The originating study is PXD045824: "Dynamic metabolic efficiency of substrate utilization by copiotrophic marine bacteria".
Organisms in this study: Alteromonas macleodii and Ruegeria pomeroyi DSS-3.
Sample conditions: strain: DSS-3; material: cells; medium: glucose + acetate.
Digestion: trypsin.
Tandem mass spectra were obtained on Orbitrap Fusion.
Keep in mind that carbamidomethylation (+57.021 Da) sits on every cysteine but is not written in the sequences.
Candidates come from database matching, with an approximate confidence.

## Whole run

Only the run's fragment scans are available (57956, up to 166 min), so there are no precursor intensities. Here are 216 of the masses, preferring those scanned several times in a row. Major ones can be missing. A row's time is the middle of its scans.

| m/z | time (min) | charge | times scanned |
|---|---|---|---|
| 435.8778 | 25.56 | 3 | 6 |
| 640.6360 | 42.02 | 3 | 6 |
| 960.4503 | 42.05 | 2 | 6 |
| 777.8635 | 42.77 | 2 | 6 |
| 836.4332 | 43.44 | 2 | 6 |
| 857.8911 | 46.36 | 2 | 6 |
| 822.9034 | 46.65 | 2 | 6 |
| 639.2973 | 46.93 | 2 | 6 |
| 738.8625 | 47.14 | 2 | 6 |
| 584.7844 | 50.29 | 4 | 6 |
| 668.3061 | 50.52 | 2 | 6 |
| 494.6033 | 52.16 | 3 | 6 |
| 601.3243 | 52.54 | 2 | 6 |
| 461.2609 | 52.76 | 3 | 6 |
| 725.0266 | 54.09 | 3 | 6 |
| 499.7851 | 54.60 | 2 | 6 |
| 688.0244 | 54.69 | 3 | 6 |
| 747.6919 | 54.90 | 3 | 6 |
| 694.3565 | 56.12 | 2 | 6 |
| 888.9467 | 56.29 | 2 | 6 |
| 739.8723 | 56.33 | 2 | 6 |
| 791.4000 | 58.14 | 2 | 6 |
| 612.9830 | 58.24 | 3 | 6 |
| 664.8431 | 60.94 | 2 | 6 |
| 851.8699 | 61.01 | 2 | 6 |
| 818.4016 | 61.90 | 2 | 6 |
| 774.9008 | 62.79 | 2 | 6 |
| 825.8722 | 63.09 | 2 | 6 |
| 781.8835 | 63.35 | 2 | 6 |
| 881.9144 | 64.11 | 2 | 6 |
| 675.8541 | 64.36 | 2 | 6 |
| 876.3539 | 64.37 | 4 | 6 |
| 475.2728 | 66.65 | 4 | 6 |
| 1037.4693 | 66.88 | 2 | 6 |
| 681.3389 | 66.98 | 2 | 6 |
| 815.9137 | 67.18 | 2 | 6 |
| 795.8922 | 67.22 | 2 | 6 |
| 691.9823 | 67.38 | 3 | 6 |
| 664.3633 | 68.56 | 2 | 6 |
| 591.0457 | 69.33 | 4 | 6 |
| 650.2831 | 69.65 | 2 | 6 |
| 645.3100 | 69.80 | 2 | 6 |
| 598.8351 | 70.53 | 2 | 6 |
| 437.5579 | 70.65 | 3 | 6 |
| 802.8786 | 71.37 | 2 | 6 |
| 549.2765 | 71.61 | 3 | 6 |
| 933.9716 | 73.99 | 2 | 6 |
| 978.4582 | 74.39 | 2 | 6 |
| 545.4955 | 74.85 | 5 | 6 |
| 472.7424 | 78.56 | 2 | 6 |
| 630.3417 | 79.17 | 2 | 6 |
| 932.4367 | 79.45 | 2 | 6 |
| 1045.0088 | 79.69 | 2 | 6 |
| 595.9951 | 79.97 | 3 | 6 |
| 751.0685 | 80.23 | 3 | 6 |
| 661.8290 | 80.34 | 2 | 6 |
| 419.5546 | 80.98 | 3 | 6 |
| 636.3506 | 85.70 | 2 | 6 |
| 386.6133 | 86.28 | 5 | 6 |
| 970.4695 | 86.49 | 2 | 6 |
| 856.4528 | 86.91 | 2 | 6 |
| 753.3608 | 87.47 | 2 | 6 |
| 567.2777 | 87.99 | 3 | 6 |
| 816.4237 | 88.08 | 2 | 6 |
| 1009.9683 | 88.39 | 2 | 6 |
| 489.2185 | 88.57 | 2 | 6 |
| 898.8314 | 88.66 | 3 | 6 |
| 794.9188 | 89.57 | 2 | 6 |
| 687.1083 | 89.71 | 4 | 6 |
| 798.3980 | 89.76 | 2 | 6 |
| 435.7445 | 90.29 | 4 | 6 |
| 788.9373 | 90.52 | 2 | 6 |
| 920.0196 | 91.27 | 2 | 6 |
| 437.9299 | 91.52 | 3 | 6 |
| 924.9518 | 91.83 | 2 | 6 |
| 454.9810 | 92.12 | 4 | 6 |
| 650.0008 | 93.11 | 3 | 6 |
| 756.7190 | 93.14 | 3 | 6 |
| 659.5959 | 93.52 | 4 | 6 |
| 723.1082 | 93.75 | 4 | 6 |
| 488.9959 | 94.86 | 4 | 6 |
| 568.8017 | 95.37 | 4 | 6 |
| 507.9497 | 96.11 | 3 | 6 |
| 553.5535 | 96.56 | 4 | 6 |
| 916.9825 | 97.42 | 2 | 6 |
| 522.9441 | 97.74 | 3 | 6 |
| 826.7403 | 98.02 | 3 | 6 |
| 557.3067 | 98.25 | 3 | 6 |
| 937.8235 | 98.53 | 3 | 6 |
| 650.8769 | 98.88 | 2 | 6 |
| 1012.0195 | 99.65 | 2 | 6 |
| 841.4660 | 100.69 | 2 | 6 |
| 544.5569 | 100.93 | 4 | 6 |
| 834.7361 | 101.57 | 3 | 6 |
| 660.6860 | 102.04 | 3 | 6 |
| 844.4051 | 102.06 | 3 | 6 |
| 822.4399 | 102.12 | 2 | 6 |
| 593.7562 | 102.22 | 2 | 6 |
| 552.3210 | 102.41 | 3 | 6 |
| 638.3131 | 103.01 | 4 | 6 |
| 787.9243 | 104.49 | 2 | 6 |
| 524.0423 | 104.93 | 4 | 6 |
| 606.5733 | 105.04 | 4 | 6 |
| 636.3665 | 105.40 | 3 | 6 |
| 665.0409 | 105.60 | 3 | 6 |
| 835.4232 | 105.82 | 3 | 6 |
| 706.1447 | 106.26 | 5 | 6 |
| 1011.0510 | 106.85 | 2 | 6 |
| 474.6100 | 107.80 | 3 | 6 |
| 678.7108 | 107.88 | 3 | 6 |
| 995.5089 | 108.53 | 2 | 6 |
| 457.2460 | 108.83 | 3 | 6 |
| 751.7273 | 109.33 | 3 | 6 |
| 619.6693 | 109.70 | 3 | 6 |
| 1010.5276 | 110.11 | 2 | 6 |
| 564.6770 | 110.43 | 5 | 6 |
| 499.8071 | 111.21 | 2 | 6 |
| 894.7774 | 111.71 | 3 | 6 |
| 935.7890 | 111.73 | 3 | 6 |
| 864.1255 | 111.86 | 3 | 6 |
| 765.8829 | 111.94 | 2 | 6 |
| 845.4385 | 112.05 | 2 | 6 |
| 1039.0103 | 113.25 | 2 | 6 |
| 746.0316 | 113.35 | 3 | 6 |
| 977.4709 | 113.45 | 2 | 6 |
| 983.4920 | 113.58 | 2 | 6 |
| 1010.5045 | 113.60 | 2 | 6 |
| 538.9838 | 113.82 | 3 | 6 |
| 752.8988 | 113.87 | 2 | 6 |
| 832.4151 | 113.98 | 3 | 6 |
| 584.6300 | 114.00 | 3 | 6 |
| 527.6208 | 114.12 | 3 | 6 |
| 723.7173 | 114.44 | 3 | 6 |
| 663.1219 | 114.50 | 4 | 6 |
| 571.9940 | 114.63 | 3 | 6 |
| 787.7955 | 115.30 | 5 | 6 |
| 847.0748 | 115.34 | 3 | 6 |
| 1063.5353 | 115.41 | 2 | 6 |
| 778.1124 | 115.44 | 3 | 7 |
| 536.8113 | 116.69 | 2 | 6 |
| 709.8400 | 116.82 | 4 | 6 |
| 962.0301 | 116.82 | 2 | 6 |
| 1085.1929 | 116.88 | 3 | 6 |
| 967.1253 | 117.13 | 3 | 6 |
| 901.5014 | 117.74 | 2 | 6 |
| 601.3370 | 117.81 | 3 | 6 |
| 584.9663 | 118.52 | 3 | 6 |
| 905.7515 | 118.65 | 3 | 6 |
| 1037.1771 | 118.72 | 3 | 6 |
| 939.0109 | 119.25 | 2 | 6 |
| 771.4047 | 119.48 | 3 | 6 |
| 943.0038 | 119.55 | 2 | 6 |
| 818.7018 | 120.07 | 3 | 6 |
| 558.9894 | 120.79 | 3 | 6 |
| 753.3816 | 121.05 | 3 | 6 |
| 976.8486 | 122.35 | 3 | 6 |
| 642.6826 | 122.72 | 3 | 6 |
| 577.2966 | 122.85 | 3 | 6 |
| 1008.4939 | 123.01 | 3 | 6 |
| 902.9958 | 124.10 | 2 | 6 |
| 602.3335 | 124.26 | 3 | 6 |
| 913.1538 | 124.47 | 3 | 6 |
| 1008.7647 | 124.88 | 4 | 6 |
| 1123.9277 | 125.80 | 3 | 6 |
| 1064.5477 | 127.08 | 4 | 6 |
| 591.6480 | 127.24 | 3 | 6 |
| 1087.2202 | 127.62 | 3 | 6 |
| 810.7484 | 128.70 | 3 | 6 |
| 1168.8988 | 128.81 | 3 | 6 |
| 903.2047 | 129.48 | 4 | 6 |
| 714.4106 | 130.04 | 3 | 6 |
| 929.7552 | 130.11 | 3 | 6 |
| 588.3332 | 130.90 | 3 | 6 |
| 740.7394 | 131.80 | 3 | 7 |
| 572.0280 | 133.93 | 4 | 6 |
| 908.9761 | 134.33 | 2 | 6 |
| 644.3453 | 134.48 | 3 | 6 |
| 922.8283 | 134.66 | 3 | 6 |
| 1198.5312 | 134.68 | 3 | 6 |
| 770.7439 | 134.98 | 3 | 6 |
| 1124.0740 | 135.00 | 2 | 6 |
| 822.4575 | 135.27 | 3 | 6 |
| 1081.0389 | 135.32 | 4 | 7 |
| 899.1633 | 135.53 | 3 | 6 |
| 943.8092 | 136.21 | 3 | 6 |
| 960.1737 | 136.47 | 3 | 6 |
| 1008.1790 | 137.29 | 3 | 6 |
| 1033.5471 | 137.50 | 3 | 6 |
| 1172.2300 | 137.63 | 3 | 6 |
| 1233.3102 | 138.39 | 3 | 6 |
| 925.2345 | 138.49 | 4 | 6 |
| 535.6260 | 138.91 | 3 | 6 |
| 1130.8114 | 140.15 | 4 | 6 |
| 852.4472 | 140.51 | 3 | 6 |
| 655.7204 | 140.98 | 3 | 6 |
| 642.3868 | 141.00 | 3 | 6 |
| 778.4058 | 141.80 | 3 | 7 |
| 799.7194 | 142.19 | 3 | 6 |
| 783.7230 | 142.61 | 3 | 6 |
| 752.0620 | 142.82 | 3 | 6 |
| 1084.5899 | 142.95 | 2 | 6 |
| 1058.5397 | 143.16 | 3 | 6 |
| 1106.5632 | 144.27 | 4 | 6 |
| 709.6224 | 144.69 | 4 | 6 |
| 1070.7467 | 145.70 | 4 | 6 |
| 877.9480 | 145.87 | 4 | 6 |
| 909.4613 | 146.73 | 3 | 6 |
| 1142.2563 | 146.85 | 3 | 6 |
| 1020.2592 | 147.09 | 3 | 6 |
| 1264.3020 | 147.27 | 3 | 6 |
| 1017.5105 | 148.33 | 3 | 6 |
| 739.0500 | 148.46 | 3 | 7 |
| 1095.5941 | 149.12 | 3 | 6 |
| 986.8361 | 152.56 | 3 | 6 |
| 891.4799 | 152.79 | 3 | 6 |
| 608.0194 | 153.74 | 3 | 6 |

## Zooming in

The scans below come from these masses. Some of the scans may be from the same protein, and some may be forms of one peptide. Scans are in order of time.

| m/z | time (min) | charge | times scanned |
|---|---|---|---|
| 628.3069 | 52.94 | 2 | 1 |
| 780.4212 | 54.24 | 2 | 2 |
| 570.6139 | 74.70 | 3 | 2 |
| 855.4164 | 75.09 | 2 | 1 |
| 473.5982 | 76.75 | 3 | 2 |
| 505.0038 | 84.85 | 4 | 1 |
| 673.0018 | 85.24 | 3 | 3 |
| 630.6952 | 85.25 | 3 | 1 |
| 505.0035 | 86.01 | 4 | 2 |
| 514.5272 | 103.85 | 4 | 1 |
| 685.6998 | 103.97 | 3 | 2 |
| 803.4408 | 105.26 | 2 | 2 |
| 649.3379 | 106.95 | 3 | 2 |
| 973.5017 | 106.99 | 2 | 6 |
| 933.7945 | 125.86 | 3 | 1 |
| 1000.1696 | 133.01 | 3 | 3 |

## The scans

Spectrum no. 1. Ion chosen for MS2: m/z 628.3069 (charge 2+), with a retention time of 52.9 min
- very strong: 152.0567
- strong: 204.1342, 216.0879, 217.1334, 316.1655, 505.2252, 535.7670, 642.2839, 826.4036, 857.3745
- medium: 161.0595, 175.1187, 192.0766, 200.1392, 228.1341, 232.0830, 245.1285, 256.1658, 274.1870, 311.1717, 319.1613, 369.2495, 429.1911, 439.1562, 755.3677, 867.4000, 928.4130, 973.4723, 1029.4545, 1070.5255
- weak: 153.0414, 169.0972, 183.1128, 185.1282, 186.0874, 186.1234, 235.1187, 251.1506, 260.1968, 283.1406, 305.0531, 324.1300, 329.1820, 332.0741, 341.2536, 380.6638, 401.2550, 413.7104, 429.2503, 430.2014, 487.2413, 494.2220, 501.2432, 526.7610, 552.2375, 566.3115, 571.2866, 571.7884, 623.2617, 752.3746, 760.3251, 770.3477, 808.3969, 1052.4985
Proposed sequence: GGAPFALHGEDGK
P(correct): 99%
Other contenders: none
From: Uncharacterized protein (SPO0355, Q5LXD5)
Ion assignments:
b3: 186.0874
y2-H2O: 186.1234
y2: 204.1342
b4: 283.1406
internal APF: 316.1655
y3: 319.1613
internal HGE: 324.1300
y8²⁺: 413.7104
internal PFAL: 429.2503
internal HGED: 439.1562
y9²⁺: 487.2413
b6: 501.2432
y5: 505.2252
y10-H2O²⁺: 526.7610
y10²⁺: 535.7670
internal PFALH: 566.3115
y11²⁺: 571.2866
y11²⁺ isotope: 571.7884
y6: 642.2839
y7: 755.3677
y8: 826.4036
y9: 973.4723
y10: 1070.5255

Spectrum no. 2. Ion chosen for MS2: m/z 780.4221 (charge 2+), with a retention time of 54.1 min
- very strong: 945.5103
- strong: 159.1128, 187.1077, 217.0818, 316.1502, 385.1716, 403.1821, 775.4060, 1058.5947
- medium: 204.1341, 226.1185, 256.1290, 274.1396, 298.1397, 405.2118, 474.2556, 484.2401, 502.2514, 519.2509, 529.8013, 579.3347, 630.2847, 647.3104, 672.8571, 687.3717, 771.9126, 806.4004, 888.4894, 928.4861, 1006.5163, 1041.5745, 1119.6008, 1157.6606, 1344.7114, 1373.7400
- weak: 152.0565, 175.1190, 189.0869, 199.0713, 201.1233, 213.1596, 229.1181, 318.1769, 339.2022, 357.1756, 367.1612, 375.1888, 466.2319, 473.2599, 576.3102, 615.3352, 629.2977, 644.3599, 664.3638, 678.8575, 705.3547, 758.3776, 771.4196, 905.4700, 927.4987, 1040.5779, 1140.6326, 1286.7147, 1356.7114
Proposed sequence: SVSEVIGLKQNSNGK
P(correct): 99%
Other contenders: none
From: Uncharacterized protein (SPO0355, Q5LXD5)
Ion assignments:
a2: 159.1128
b2: 187.1077
internal SE-CO: 189.0869
internal SE-H2O: 199.0713
internal EV-CO: 201.1233
y2: 204.1341
internal VI: 213.1596
internal SE: 217.0818
internal EV: 229.1181
b3-H2O: 256.1290
b3: 274.1396
internal VSE-H2O: 298.1397
internal VSE: 316.1502
y3: 318.1769
a4: 375.1888
b4-H2O: 385.1716
b4: 403.1821
y4: 405.2118
y9²⁺: 473.2599
a5: 474.2556
b5-H2O: 484.2401
b5: 502.2514
y5: 519.2509
y10²⁺: 529.8013
y11²⁺: 579.3347
b6: 615.3352
y6-H2O: 629.2977
y6-NH3: 630.2847
y6: 647.3104
b13²⁺: 678.8575
y13²⁺: 687.3717
y7-NH3: 758.3776
precursor-H2O²⁺: 771.4196
precursor-NH3²⁺: 771.9126
y7: 775.4060
y8: 888.4894
y9-H2O: 927.4987
y9-NH3: 928.4861
y9: 945.5103
y10-H2O: 1040.5779
y10: 1058.5947
y11-NH3: 1140.6326
y11: 1157.6606
y12: 1286.7147
b13: 1356.7114
y13: 1373.7400

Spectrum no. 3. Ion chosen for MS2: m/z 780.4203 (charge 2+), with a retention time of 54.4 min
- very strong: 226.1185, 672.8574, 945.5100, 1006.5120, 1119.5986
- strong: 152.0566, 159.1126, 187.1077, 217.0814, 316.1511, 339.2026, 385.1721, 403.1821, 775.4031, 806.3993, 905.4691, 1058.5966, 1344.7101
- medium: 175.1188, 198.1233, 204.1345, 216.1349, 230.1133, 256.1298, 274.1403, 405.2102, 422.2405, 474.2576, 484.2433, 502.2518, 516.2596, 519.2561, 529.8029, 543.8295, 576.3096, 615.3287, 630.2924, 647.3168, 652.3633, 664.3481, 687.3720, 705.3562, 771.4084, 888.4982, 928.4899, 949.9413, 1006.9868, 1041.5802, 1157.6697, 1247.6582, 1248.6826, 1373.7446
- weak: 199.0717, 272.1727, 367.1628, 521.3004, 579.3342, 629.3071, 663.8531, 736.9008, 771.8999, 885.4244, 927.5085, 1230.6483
The same precursor as scan 2 and at about the same time. Shared peaks include scan 2's y8, y9, y10, y10²⁺, y11, y11²⁺, y13 and y13²⁺.
Proposed sequence: SVSEVIGLKQNSNGK
P(correct): 99%
Other contenders: none
From: Uncharacterized protein (SPO0355, Q5LXD5)
Ion assignments:
a2: 159.1126
b2: 187.1077
internal SE-H2O: 199.0717
y2: 204.1345
internal SE: 217.0814
b3-H2O: 256.1298
b3: 274.1403
internal VSE: 316.1511
b4-H2O: 385.1721
b4: 403.1821
y4: 405.2102
a5: 474.2576
b5-H2O: 484.2433
b5: 502.2518
y5: 519.2561
b10²⁺: 521.3004
y10²⁺: 529.8029
y11²⁺: 579.3342
b6: 615.3287
y6-H2O: 629.3071
y6-NH3: 630.2924
y6: 647.3168
y13²⁺: 687.3720
y14²⁺: 736.9008
precursor-H2O²⁺: 771.4084
precursor-NH3²⁺: 771.8999
y7: 775.4031
y8: 888.4982
y9-H2O: 927.5085
y9-NH3: 928.4899
y9: 945.5100
b10: 1041.5802
y10: 1058.5966
y11: 1157.6697
y13: 1373.7446

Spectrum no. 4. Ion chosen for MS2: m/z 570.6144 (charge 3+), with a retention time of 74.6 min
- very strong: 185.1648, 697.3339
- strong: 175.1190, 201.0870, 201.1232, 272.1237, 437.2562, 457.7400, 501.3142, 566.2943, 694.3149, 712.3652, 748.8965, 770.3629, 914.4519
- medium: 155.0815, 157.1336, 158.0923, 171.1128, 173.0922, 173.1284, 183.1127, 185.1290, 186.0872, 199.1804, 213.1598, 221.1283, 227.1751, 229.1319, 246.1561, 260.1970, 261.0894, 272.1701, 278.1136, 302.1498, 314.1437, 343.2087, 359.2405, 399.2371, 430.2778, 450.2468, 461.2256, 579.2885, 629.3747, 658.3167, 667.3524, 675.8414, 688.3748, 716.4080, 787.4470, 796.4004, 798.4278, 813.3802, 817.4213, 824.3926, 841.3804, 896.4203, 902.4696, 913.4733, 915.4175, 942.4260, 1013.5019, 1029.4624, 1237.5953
Proposed sequence: GLNQRDETVMEYVR
P(correct): 99%
Other contenders: none
From: Uncharacterized protein (SPO0355, Q5LXD5)
Ion assignments:
y1-NH3: 158.0923
b2: 171.1128
y1: 175.1190
y3: 437.2562
y4: 566.2943
y5: 697.3339
y12²⁺: 770.3629
y6: 796.4004
b7: 813.3802
b8-H2O: 896.4203
b9: 1013.5019

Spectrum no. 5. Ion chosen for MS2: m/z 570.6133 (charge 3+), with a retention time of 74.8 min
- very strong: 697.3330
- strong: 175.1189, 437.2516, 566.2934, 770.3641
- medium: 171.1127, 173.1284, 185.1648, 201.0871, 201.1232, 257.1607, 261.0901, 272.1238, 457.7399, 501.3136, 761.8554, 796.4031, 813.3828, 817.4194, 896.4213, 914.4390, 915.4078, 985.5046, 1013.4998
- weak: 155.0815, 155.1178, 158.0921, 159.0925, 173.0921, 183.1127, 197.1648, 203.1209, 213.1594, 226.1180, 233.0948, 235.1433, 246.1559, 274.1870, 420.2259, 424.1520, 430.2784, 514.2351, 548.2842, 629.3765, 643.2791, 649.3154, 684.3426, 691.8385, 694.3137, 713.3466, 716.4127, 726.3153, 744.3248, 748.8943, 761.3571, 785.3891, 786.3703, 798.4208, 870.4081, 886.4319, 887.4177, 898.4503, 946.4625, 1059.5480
The same precursor as scan 4 and at about the same time. Recurring here: scan 4's b7, b9, y1, y3, y4, y5, y6 and y12²⁺.
Proposed sequence: GLNQRDETVMEYVR
P(correct): 99%
Other contenders: none
From: Uncharacterized protein (SPO0355, Q5LXD5)
Ion assignments:
y1-NH3: 158.0921
b2: 171.1127
internal TV-CO: 173.1284
y1: 175.1189
internal TV-H2O: 183.1127
internal TV: 201.1232
internal ME-CO: 233.0948
a3: 257.1607
internal ME: 261.0901
y2: 274.1870
y3-NH3: 420.2259
internal MEY: 424.1520
y3: 437.2516
internal NQRD: 514.2351
y4-H2O: 548.2842
y4: 566.2934
y10²⁺: 649.3154
b6: 684.3426
y5: 697.3330
y11²⁺: 713.3466
y12-H2O²⁺: 761.3571
y12-NH3²⁺: 761.8554
y12²⁺: 770.3641
a7: 785.3891
y6: 796.4031
b7: 813.3828
a8: 886.4319
b8-H2O: 896.4213
b8: 914.4390
a9: 985.5046
b9: 1013.4998

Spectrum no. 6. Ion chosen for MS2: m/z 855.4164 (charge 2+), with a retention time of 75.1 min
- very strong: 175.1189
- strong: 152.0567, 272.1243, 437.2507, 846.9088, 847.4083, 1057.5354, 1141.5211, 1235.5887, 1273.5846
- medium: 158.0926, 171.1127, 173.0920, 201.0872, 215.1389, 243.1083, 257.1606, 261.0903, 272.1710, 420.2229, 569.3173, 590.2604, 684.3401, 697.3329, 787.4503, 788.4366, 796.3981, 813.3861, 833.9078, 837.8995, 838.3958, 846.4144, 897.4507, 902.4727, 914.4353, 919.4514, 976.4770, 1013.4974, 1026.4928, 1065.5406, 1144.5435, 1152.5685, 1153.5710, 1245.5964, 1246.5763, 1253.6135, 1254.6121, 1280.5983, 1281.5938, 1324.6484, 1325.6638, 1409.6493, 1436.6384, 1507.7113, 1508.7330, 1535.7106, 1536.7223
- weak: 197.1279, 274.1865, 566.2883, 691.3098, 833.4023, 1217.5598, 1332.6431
Same neutral mass as scan 5, in a different charge state and at about the same time. Shared peaks include that scan's b8, b9, y1, y2, y3, y4, y5 and y6.
Proposed sequence: GLNQRDETVMEYVR
P(correct): 99%
Other contenders: none
From: Uncharacterized protein (SPO0355, Q5LXD5)
Ion assignments:
y1-NH3: 158.0926
b2: 171.1127
y1: 175.1189
internal NQ: 243.1083
a3: 257.1606
internal ME: 261.0903
y2: 274.1865
y3-NH3: 420.2229
y3: 437.2507
y4: 566.2883
b5: 569.3173
b6: 684.3401
y5: 697.3329
y6: 796.3981
b7: 813.3861
precursor-H2O²⁺: 846.4144
precursor-NH3²⁺: 846.9088
precursor-NH3²⁺ isotope: 847.4083
y7: 897.4507
b8: 914.4353
b9: 1013.4974
y8: 1026.4928
y9: 1141.5211
b10: 1144.5435
a11: 1245.5964
b11: 1273.5846
y10-NH3: 1280.5983
y10-NH3 isotope: 1281.5938
b12: 1436.6384
a13: 1507.7113
b13: 1535.7106
b13 isotope: 1536.7223
Likely co-fragmented peptide: AEALATSYDASQAALAR, 2+, precursor 854.93. Ions: b2 201.0872, b3 272.1243, y9 902.4727, y11 1152.5685, y12 1253.6135, y13 1324.6484

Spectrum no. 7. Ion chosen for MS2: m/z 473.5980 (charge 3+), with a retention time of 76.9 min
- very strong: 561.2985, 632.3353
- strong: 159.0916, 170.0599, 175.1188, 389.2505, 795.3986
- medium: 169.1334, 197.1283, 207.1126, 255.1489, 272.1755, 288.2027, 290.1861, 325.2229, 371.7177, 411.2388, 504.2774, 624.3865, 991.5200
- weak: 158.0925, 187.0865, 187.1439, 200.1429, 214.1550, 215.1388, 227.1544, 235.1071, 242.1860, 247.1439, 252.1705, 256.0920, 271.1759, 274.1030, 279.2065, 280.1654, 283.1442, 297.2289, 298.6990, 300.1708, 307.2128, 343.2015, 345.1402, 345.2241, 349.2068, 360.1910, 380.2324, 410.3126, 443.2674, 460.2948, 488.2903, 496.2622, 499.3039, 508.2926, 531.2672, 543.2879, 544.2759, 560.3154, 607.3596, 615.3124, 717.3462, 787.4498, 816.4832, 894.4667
Proposed sequence: WLKPVYAGDTLR
P(correct): 99%
Other contenders: none
From: Uncharacterized protein (SPO0355, Q5LXD5)
Ion assignments:
y1-NH3: 158.0925
imm. W: 159.0916
internal PV-CO: 169.1334
y1: 175.1188
internal TL-CO: 187.1439
internal PV: 197.1283
internal YA-CO: 207.1126
internal TL: 215.1388
internal YA: 235.1071
internal LK: 242.1860
internal GDT-H2O: 256.0920
y2-NH3: 271.1759
a2: 272.1755
internal GDT: 274.1030
y2: 288.2027
b2: 300.1708
internal KPV: 325.2229
internal AGDT: 345.1402
internal PVY: 360.1910
y3: 389.2505
b3-NH3: 411.2388
y9²⁺: 496.2622
y4: 504.2774
b4-NH3: 508.2926
y5-H2O: 543.2879
y5-NH3: 544.2759
y10²⁺: 560.3154
y5: 561.2985
b5-NH3: 607.3596
y6-NH3: 615.3124
b5: 624.3865
y6: 632.3353
b6: 787.4498
y7: 795.3986
y8: 894.4667
y9: 991.5200

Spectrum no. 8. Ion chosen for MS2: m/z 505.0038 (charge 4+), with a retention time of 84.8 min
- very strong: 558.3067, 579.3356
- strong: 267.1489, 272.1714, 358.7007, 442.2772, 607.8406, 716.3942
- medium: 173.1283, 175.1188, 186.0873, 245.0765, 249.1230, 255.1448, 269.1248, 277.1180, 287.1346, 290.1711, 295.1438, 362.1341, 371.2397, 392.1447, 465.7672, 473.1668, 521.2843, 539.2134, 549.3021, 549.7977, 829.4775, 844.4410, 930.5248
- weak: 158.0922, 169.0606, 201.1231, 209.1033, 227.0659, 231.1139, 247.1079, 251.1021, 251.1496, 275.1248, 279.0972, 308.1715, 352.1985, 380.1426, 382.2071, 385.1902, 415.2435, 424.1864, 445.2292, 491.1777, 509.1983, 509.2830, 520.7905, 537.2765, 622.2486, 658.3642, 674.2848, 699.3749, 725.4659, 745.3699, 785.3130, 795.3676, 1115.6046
Proposed sequence: FFEDYTVGQTLHHAVPR
P(correct): 99%
Other contenders: none
From: Uncharacterized protein (SPO0355, Q5LXD5)
Ion assignments:
y1-NH3: 158.0922
internal TV-CO: 173.1283
y1: 175.1188
internal GQ: 186.0873
internal TV: 201.1231
internal HA: 209.1033
internal ED-H2O: 227.0659
internal ED: 245.0765
internal FE-CO: 249.1230
internal DY-CO: 251.1021
internal LH: 251.1496
y2-NH3: 255.1448
a2: 267.1489
internal GQT-H2O: 269.1248
y2: 272.1714
internal HH: 275.1248
internal FE: 277.1180
internal DY: 279.0972
internal GQT: 287.1346
y5²⁺: 290.1711
b2: 295.1438
internal HAV: 308.1715
internal TLH: 352.1985
y6²⁺: 358.7007
internal DYT-H2O: 362.1341
y3: 371.2397
internal DYT: 380.1426
internal FED: 392.1447
y7²⁺: 415.2435
b3: 424.1864
y4: 442.2772
internal HHAV: 445.2292
y8²⁺: 465.7672
y9-H2O²⁺: 520.7905
y9-NH3²⁺: 521.2843
b4: 539.2134
y10-H2O²⁺: 549.3021
y10-NH3²⁺: 549.7977
y10²⁺: 558.3067
y5: 579.3356
y11²⁺: 607.8406
y12²⁺: 658.3642
y6: 716.3942
b6-H2O: 785.3130
y7: 829.4775
y8: 930.5248
y10: 1115.6046

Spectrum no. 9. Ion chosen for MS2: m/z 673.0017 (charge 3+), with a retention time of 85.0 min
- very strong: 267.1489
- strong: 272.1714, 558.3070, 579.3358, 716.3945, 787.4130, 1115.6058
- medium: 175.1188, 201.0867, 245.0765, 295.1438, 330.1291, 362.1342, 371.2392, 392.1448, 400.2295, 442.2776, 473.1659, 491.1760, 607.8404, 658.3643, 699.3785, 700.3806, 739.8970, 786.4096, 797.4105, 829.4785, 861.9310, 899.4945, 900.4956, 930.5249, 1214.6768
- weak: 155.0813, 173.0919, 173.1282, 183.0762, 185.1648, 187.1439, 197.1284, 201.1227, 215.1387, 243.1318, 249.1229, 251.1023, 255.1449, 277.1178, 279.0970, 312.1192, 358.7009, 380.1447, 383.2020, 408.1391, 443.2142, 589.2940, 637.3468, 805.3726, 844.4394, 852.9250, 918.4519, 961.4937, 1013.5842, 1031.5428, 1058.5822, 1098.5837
Same neutral mass as scan 8, in a different charge state and at about the same time. Shared peaks include scan 8's y6, y6²⁺, y7, y8, y10, y10²⁺, y11²⁺ and y12²⁺.
Proposed sequence: FFEDYTVGQTLHHAVPR
P(correct): 99%
Other contenders: none
From: Uncharacterized protein (SPO0355, Q5LXD5)
Ion assignments:
internal TV-CO: 173.1282
y1: 175.1188
internal TL-CO: 187.1439
internal VP: 197.1284
internal TV: 201.1227
internal TL: 215.1387
internal ED: 245.0765
internal FE-CO: 249.1229
internal DY-CO: 251.1023
y2-NH3: 255.1449
a2: 267.1489
y2: 272.1714
internal FE: 277.1178
internal DY: 279.0970
b2: 295.1438
y6²⁺: 358.7009
internal DYT-H2O: 362.1342
y3: 371.2392
internal DYT: 380.1447
internal FED: 392.1448
internal EDY: 408.1391
y4: 442.2776
y10²⁺: 558.3070
y5: 579.3358
y11²⁺: 607.8404
y12²⁺: 658.3643
y6: 716.3945
y13²⁺: 739.8970
y14²⁺: 797.4105
y7: 829.4785
y15-H2O²⁺: 852.9250
y15²⁺: 861.9310
y8: 930.5249
y9: 1058.5822
y10-NH3: 1098.5837
y10: 1115.6058
y11: 1214.6768

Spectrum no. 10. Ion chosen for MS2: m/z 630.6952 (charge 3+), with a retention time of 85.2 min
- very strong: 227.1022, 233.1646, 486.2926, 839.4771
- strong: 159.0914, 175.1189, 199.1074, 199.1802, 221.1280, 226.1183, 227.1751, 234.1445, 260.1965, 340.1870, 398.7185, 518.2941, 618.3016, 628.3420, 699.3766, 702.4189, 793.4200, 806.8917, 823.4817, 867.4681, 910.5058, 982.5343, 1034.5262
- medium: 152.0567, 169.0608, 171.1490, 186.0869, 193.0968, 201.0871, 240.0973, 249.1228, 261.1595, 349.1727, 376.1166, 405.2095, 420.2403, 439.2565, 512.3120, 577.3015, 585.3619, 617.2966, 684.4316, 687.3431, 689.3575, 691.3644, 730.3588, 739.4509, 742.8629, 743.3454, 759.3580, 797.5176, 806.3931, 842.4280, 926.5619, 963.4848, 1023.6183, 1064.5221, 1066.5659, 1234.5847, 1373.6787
Proposed sequence: KRDLDAPAPEIVVPELK
P(correct): 99%
Other contenders: none
From: Uncharacterized protein (SPO0355, Q5LXD5)
Ion assignments:
y2: 260.1965
internal PEI: 340.1870
b7²⁺: 398.7185
internal PEIV: 439.2565
y4: 486.2926
y9²⁺: 512.3120
y5: 585.3619
b5: 628.3420
y6: 684.4316
b6: 699.3766
y7: 797.5176
b8: 867.4681
y8: 926.5619
y9: 1023.6183
Likely co-fragmented peptide: FIQQGYDQAHAILTER, 3+, precursor 630.65. Ions: y1 175.1189, b2 261.1595, y3 405.2095, y4 518.2941, y6 702.4189, y7 839.4771, y8 910.5058, y12 1373.6787

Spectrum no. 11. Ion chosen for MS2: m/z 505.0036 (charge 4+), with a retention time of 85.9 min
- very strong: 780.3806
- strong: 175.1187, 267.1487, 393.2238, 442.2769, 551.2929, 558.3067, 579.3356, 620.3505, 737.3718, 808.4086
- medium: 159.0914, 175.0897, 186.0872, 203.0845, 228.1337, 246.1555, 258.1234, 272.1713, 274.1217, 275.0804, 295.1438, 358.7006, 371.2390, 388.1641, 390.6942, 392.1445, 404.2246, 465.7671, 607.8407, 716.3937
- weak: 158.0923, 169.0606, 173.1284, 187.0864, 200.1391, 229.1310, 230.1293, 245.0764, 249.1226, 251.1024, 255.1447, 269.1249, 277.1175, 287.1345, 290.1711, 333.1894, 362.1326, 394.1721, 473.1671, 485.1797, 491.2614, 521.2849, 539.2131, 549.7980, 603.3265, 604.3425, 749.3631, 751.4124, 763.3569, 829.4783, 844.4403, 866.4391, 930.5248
The same precursor as scan 8. Shared peaks include scan 8's y5²⁺, y6, y6²⁺, y7, y8, y8²⁺, y10²⁺ and y11²⁺.
Proposed sequence: FFEDYTVGQTLHHAVPR
P(correct): 99%
Other contenders: none
From: Uncharacterized protein (SPO0355, Q5LXD5)
Ion assignments:
y1-NH3: 158.0923
y1: 175.1187
y2-NH3: 255.1447
a2: 267.1487
internal GQT-H2O: 269.1249
y2: 272.1713
internal GQT: 287.1345
y5²⁺: 290.1711
b2: 295.1438
y6²⁺: 358.7006
y3: 371.2390
internal FED: 392.1445
y4: 442.2769
y8²⁺: 465.7671
y9-NH3²⁺: 521.2849
b4: 539.2131
y10-NH3²⁺: 549.7980
y10²⁺: 558.3067
y5: 579.3356
y11²⁺: 607.8407
y6: 716.3937
y7: 829.4783
y8: 930.5248

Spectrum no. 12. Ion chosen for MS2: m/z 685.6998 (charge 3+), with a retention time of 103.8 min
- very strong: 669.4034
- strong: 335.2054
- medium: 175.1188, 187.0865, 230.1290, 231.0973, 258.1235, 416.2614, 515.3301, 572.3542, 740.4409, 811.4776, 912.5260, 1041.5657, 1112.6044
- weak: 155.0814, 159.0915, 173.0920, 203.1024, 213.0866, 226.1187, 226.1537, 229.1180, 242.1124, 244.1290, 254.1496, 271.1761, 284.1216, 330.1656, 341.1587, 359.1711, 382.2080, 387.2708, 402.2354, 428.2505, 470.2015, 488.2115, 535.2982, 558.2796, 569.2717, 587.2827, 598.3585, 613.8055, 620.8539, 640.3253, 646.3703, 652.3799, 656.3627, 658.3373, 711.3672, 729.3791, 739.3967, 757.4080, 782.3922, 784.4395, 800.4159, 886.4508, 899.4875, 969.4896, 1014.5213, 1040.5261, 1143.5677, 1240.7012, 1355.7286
Proposed sequence: AWTEVLDKAETAAPGVGALR
P(correct): 99%
Other contenders: none
From: Uncharacterized protein (SPO0355, Q5LXD5)
Ion assignments:
internal PG: 155.0814
imm. W: 159.0915
internal TA: 173.0920
y1: 175.1188
internal TE-CO: 203.1024
internal TE-H2O: 213.0866
internal APG: 226.1187
internal EV: 229.1180
a2: 230.1290
internal TE: 231.0973
internal DK: 244.1290
internal PGV: 254.1496
b2: 258.1235
y2-NH3: 271.1761
internal TEV: 330.1656
y7²⁺: 335.2054
b3-H2O: 341.1587
b3: 359.1711
internal PGVGA: 382.2080
y4: 416.2614
internal LDKA: 428.2505
b4-H2O: 470.2015
b4: 488.2115
y5: 515.3301
b5-H2O: 569.2717
y6: 572.3542
b5: 587.2827
b11-H2O²⁺: 613.8055
y13²⁺: 620.8539
y7-NH3: 652.3799
y7: 669.4034
y8: 740.4409
y16²⁺: 784.4395
y9: 811.4776
y18²⁺: 899.4875
y10: 912.5260
b9: 1014.5213
y11: 1041.5657
y12: 1112.6044
b10: 1143.5677
y13: 1240.7012
y14: 1355.7286

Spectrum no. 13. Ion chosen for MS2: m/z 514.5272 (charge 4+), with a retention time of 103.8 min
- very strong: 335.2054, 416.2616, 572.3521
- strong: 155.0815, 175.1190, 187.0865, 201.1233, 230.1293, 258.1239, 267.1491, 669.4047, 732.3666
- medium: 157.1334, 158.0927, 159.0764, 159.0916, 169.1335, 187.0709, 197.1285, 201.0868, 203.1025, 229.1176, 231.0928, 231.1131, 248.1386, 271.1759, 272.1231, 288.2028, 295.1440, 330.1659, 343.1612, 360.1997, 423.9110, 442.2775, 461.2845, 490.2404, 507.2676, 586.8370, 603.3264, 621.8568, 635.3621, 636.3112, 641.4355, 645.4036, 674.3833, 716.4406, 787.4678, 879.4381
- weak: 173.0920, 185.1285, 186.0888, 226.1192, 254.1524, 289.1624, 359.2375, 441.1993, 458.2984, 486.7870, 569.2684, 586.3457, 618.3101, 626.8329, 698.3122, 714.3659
The same neutral mass as scan 12, in a different charge state and at about the same time. Recurring here: that scan's b2, y1, y4, y6, y7 and y7²⁺.
Proposed sequence: AWTEVLDKAETAAPGVGALR
P(correct): 90%
Other contenders: none
From: Uncharacterized protein (SPO0355, Q5LXD5)
Ion assignments:
y1-NH3: 158.0927
imm. W: 159.0916
y1: 175.1190
internal APG: 226.1192
a2: 230.1293
internal PGV: 254.1524
b2: 258.1239
y2-NH3: 271.1759
y2: 288.2028
internal TEV: 330.1659
y7²⁺: 335.2054
y3: 359.2375
y4: 416.2616
b5-H2O: 569.2684
y6: 572.3521
y7: 669.4047

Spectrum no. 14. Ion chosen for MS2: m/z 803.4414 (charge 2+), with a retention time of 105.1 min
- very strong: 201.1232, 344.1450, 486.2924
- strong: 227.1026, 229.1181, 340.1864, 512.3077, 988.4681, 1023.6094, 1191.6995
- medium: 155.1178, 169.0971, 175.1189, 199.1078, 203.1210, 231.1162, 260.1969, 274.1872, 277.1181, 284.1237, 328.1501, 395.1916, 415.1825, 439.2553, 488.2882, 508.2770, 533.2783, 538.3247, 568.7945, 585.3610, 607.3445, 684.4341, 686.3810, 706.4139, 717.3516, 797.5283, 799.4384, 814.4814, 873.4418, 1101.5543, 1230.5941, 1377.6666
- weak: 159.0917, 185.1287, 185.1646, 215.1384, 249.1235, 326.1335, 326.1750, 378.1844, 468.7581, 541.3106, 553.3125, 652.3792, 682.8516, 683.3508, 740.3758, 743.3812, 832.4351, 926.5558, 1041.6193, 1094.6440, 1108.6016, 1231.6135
Relative to scan 10, the neutral mass is about 284.20 Da lighter. Shared peaks include scan 10's y2, y4, y5, y6, y8, y9 and y9²⁺. Moved by the same mass: that scan's b5 to 344.1450 (b3 here), b6 to 415.1825 (b4 here).
Proposed sequence: DLDAPAPEIVVPELK
P(correct): 99%
Other contenders: none
From: Uncharacterized protein (SPO0355, Q5LXD5)
Ion assignments:
internal AP: 169.0971
internal PE-CO: 199.1078
a2: 201.1232
internal PE: 227.1026
b2: 229.1181
y2: 260.1969
internal DAP: 284.1237
b3-H2O: 326.1335
internal PEI: 340.1864
b3: 344.1450
internal PAPE: 395.1916
b4: 415.1825
internal PEIV: 439.2553
y4: 486.2924
internal PAPEI: 508.2770
y9²⁺: 512.3077
internal PEIVV: 538.3247
y5: 585.3610
internal PAPEIV: 607.3445
y6: 684.4341
y8: 926.5558
y9: 1023.6094
y10: 1094.6440
y11: 1191.6995
Likely co-fragmented peptide: RAPVEVFHEALDNIKPSVEVR, 3+, precursor 802.44. Ions: y1 175.1189, y2 274.1872, b5 553.3125, b6 652.3792, y6 686.3810, y7 814.4814

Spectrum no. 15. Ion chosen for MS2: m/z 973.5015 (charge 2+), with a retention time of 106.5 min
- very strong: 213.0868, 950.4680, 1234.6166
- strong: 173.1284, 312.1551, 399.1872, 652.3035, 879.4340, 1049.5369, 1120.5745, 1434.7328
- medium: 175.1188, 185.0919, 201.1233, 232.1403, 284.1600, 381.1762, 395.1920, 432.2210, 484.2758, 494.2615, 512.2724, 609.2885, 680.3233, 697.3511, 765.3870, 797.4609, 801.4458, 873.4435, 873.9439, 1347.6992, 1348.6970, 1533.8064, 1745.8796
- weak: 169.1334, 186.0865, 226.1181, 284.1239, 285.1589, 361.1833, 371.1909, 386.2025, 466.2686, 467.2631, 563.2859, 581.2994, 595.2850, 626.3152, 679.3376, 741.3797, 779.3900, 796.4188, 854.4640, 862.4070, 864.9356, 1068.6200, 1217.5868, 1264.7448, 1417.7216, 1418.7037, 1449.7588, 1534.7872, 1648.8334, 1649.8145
Proposed sequence: TVPDVSLNAVANLGYAEGR
P(correct): 99%
Other contenders: none
From: Uncharacterized protein (SPO0355, Q5LXD5)
Ion assignments:
a2: 173.1284
y1: 175.1188
internal PD-CO: 185.0919
internal NA: 186.0865
b2: 201.1233
internal PD: 213.0868
y2: 232.1403
internal VPD: 312.1551
y3: 361.1833
internal SLNA: 386.2025
b4-H2O: 395.1920
internal PDVS: 399.1872
y4: 432.2210
a5: 484.2758
b5-H2O: 494.2615
b5: 512.2724
y5: 595.2850
internal PDVSLN: 626.3152
y6: 652.3035
y7: 765.3870
y8-NH3: 862.4070
y17-NH3²⁺: 864.9356
y17²⁺: 873.4435
y17²⁺ isotope: 873.9439
y8: 879.4340
y9: 950.4680
y10: 1049.5369
y11: 1120.5745
y12-NH3: 1217.5868
y12: 1234.6166
y13: 1347.6992
y13 isotope: 1348.6970
y14: 1434.7328
y15: 1533.8064
y16: 1648.8334
y17: 1745.8796

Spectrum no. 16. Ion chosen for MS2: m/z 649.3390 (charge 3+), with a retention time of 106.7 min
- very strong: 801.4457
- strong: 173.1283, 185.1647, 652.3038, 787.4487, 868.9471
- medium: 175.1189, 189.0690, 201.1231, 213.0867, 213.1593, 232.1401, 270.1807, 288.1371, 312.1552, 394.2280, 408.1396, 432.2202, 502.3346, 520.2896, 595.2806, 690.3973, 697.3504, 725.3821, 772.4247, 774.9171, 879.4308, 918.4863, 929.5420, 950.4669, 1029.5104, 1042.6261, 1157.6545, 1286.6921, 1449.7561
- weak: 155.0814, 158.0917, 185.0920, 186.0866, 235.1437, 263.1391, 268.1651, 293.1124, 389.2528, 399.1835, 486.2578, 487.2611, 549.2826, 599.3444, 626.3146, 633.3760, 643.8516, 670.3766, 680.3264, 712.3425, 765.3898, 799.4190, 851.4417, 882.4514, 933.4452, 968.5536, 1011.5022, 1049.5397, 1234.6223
Same neutral mass as scan 15, at another charge and at about the same time. Shared peaks include scan 15's y4, y5, y6, y7, y8, y9, y10 and y12.
Proposed sequence: TVPDVSLNAVANLGYAEGR
P(correct): 99%
Other contenders: none
From: Uncharacterized protein (SPO0355, Q5LXD5)
Ion assignments:
y1-NH3: 158.0917
a2: 173.1283
y1: 175.1189
b2: 201.1231
y2: 232.1401
a3: 270.1807
internal VPD: 312.1552
y4: 432.2202
y5: 595.2806
internal PDVSLN: 626.3146
y6: 652.3038
y7: 765.3898
y8: 879.4308
y9-NH3: 933.4452
y9: 950.4669
y10: 1049.5397
y12: 1234.6223
Likely co-fragmented peptide: KELDIAETEMPGLMTLR, 3+, precursor 649.67. Ions: y3 389.2528, b4 486.2578, y4 520.2896, y5 633.3760, b6 670.3766, y6 690.3973, y7 787.4487, b7 799.4190, y8 918.4863, b9 1029.5104

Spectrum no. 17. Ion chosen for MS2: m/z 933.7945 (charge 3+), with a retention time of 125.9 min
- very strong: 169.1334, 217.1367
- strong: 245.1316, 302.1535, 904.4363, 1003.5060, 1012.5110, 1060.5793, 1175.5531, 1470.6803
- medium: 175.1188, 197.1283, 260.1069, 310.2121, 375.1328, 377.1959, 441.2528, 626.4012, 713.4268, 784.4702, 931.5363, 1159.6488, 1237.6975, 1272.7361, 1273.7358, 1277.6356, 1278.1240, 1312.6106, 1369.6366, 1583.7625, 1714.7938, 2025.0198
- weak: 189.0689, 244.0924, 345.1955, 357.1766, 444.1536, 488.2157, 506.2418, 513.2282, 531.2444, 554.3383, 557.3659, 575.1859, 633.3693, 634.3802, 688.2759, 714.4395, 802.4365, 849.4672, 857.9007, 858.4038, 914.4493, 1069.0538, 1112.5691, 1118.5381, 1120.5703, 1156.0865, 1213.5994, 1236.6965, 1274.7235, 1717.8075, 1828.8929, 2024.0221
Proposed sequence: unidentified
Seems to contain ions of: LMGADSSLPVIMITGHGDVPMAVEAMR, 3+, precursor 933.46. Ions: y1 175.1188, b2 245.1316, b3 302.1535, y3 377.1959, b5 488.2157, y4 506.2418, y8 904.4363, y9 1003.5060, y10 1118.5381, y11 1175.5531, y12 1312.6106, y13 1369.6366, y14 1470.6803, y15 1583.7625, y19 2024.0221

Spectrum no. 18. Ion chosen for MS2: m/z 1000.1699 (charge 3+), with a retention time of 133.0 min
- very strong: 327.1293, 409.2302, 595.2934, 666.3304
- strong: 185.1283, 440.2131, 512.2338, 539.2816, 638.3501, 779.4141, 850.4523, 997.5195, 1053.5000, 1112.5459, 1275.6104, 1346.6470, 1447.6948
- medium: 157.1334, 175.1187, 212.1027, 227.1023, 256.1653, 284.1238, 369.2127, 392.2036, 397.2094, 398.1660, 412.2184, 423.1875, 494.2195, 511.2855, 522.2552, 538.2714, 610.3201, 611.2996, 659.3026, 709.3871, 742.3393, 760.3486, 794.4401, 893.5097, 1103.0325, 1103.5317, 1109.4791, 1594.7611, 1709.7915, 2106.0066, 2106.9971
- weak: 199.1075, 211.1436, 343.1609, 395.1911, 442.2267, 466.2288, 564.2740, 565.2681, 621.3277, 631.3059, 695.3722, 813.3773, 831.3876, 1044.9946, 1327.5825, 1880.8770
Proposed sequence: ALAPNDLVVPEGLDFTAYDFALAGEPHR
P(correct): 99%
Other contenders: none
From: Uncharacterized protein (SPO0355, Q5LXD5)
Ion assignments:
a2: 157.1334
y1: 175.1187
b2: 185.1283
internal PE-CO: 199.1075
internal PN: 212.1027
internal PE: 227.1023
b3: 256.1653
internal PEG: 284.1238
internal PND: 327.1293
internal NDL: 343.1609
y3-NH3: 392.2036
internal PEGL: 397.2094
internal APND: 398.1660
y3: 409.2302
internal PNDL: 440.2131
internal NDLV: 442.2267
internal PEGLD: 512.2338
y4: 538.2714
internal PNDLV: 539.2816
b6-H2O: 564.2740
y5: 595.2934
internal PNDLVV: 638.3501
internal PEGLDF: 659.3026
y6: 666.3304
b7: 695.3722
y7: 779.4141
b8: 794.4401
y8: 850.4523
b9: 893.5097
y9: 997.5195
y19-NH3²⁺: 1044.9946
y19²⁺: 1053.5000
y20²⁺: 1103.0325
y20²⁺ isotope: 1103.5317
y10: 1112.5459
y11: 1275.6104
y12: 1346.6470
y13: 1447.6948
y14: 1594.7611
y15: 1709.7915
y19: 2106.0066
y19 isotope: 2106.9971

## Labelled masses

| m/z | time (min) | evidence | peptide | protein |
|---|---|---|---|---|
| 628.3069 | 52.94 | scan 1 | GGAPFALHGEDGK | Uncharacterized protein (Q5LXD5) |
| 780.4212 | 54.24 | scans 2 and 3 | SVSEVIGLKQNSNGK | Uncharacterized protein (Q5LXD5) |
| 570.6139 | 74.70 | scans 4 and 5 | GLNQRDETVMEYVR | Uncharacterized protein (Q5LXD5) |
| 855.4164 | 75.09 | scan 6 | GLNQRDETVMEYVR | Uncharacterized protein (Q5LXD5) |
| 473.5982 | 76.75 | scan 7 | WLKPVYAGDTLR | Uncharacterized protein (Q5LXD5) |
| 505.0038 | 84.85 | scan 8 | FFEDYTVGQTLHHAVPR | Uncharacterized protein (Q5LXD5) |
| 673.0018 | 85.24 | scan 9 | FFEDYTVGQTLHHAVPR | Uncharacterized protein (Q5LXD5) |
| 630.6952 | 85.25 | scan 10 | KRDLDAPAPEIVVPELK | Uncharacterized protein (Q5LXD5) |
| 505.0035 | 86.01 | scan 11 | FFEDYTVGQTLHHAVPR | Uncharacterized protein (Q5LXD5) |
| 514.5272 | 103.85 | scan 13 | AWTEVLDKAETAAPGVGALR | Uncharacterized protein (Q5LXD5) |
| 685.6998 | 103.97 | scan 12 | AWTEVLDKAETAAPGVGALR | Uncharacterized protein (Q5LXD5) |
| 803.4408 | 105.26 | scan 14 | DLDAPAPEIVVPELK | Uncharacterized protein (Q5LXD5) |
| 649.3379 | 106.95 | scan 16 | TVPDVSLNAVANLGYAEGR | Uncharacterized protein (Q5LXD5) |
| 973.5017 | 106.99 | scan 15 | TVPDVSLNAVANLGYAEGR | Uncharacterized protein (Q5LXD5) |
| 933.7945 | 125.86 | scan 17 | unknown | - |
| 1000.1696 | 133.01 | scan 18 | ALAPNDLVVPEGLDFTAYDFALAGEPHR | Uncharacterized protein (Q5LXD5) |

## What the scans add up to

- Scans 1, 2, 3, 4, 5, 6, 7, 8, 9, 10, 11, 12, 13, 14, 15, 16 and 18: 10 peptides of Uncharacterized protein (SPO0355, Q5LXD5). These scans cover residues 9-25, 75-120, 130-143, 149-165, 167-194, 286-305 and 313-325 of its 342 residues.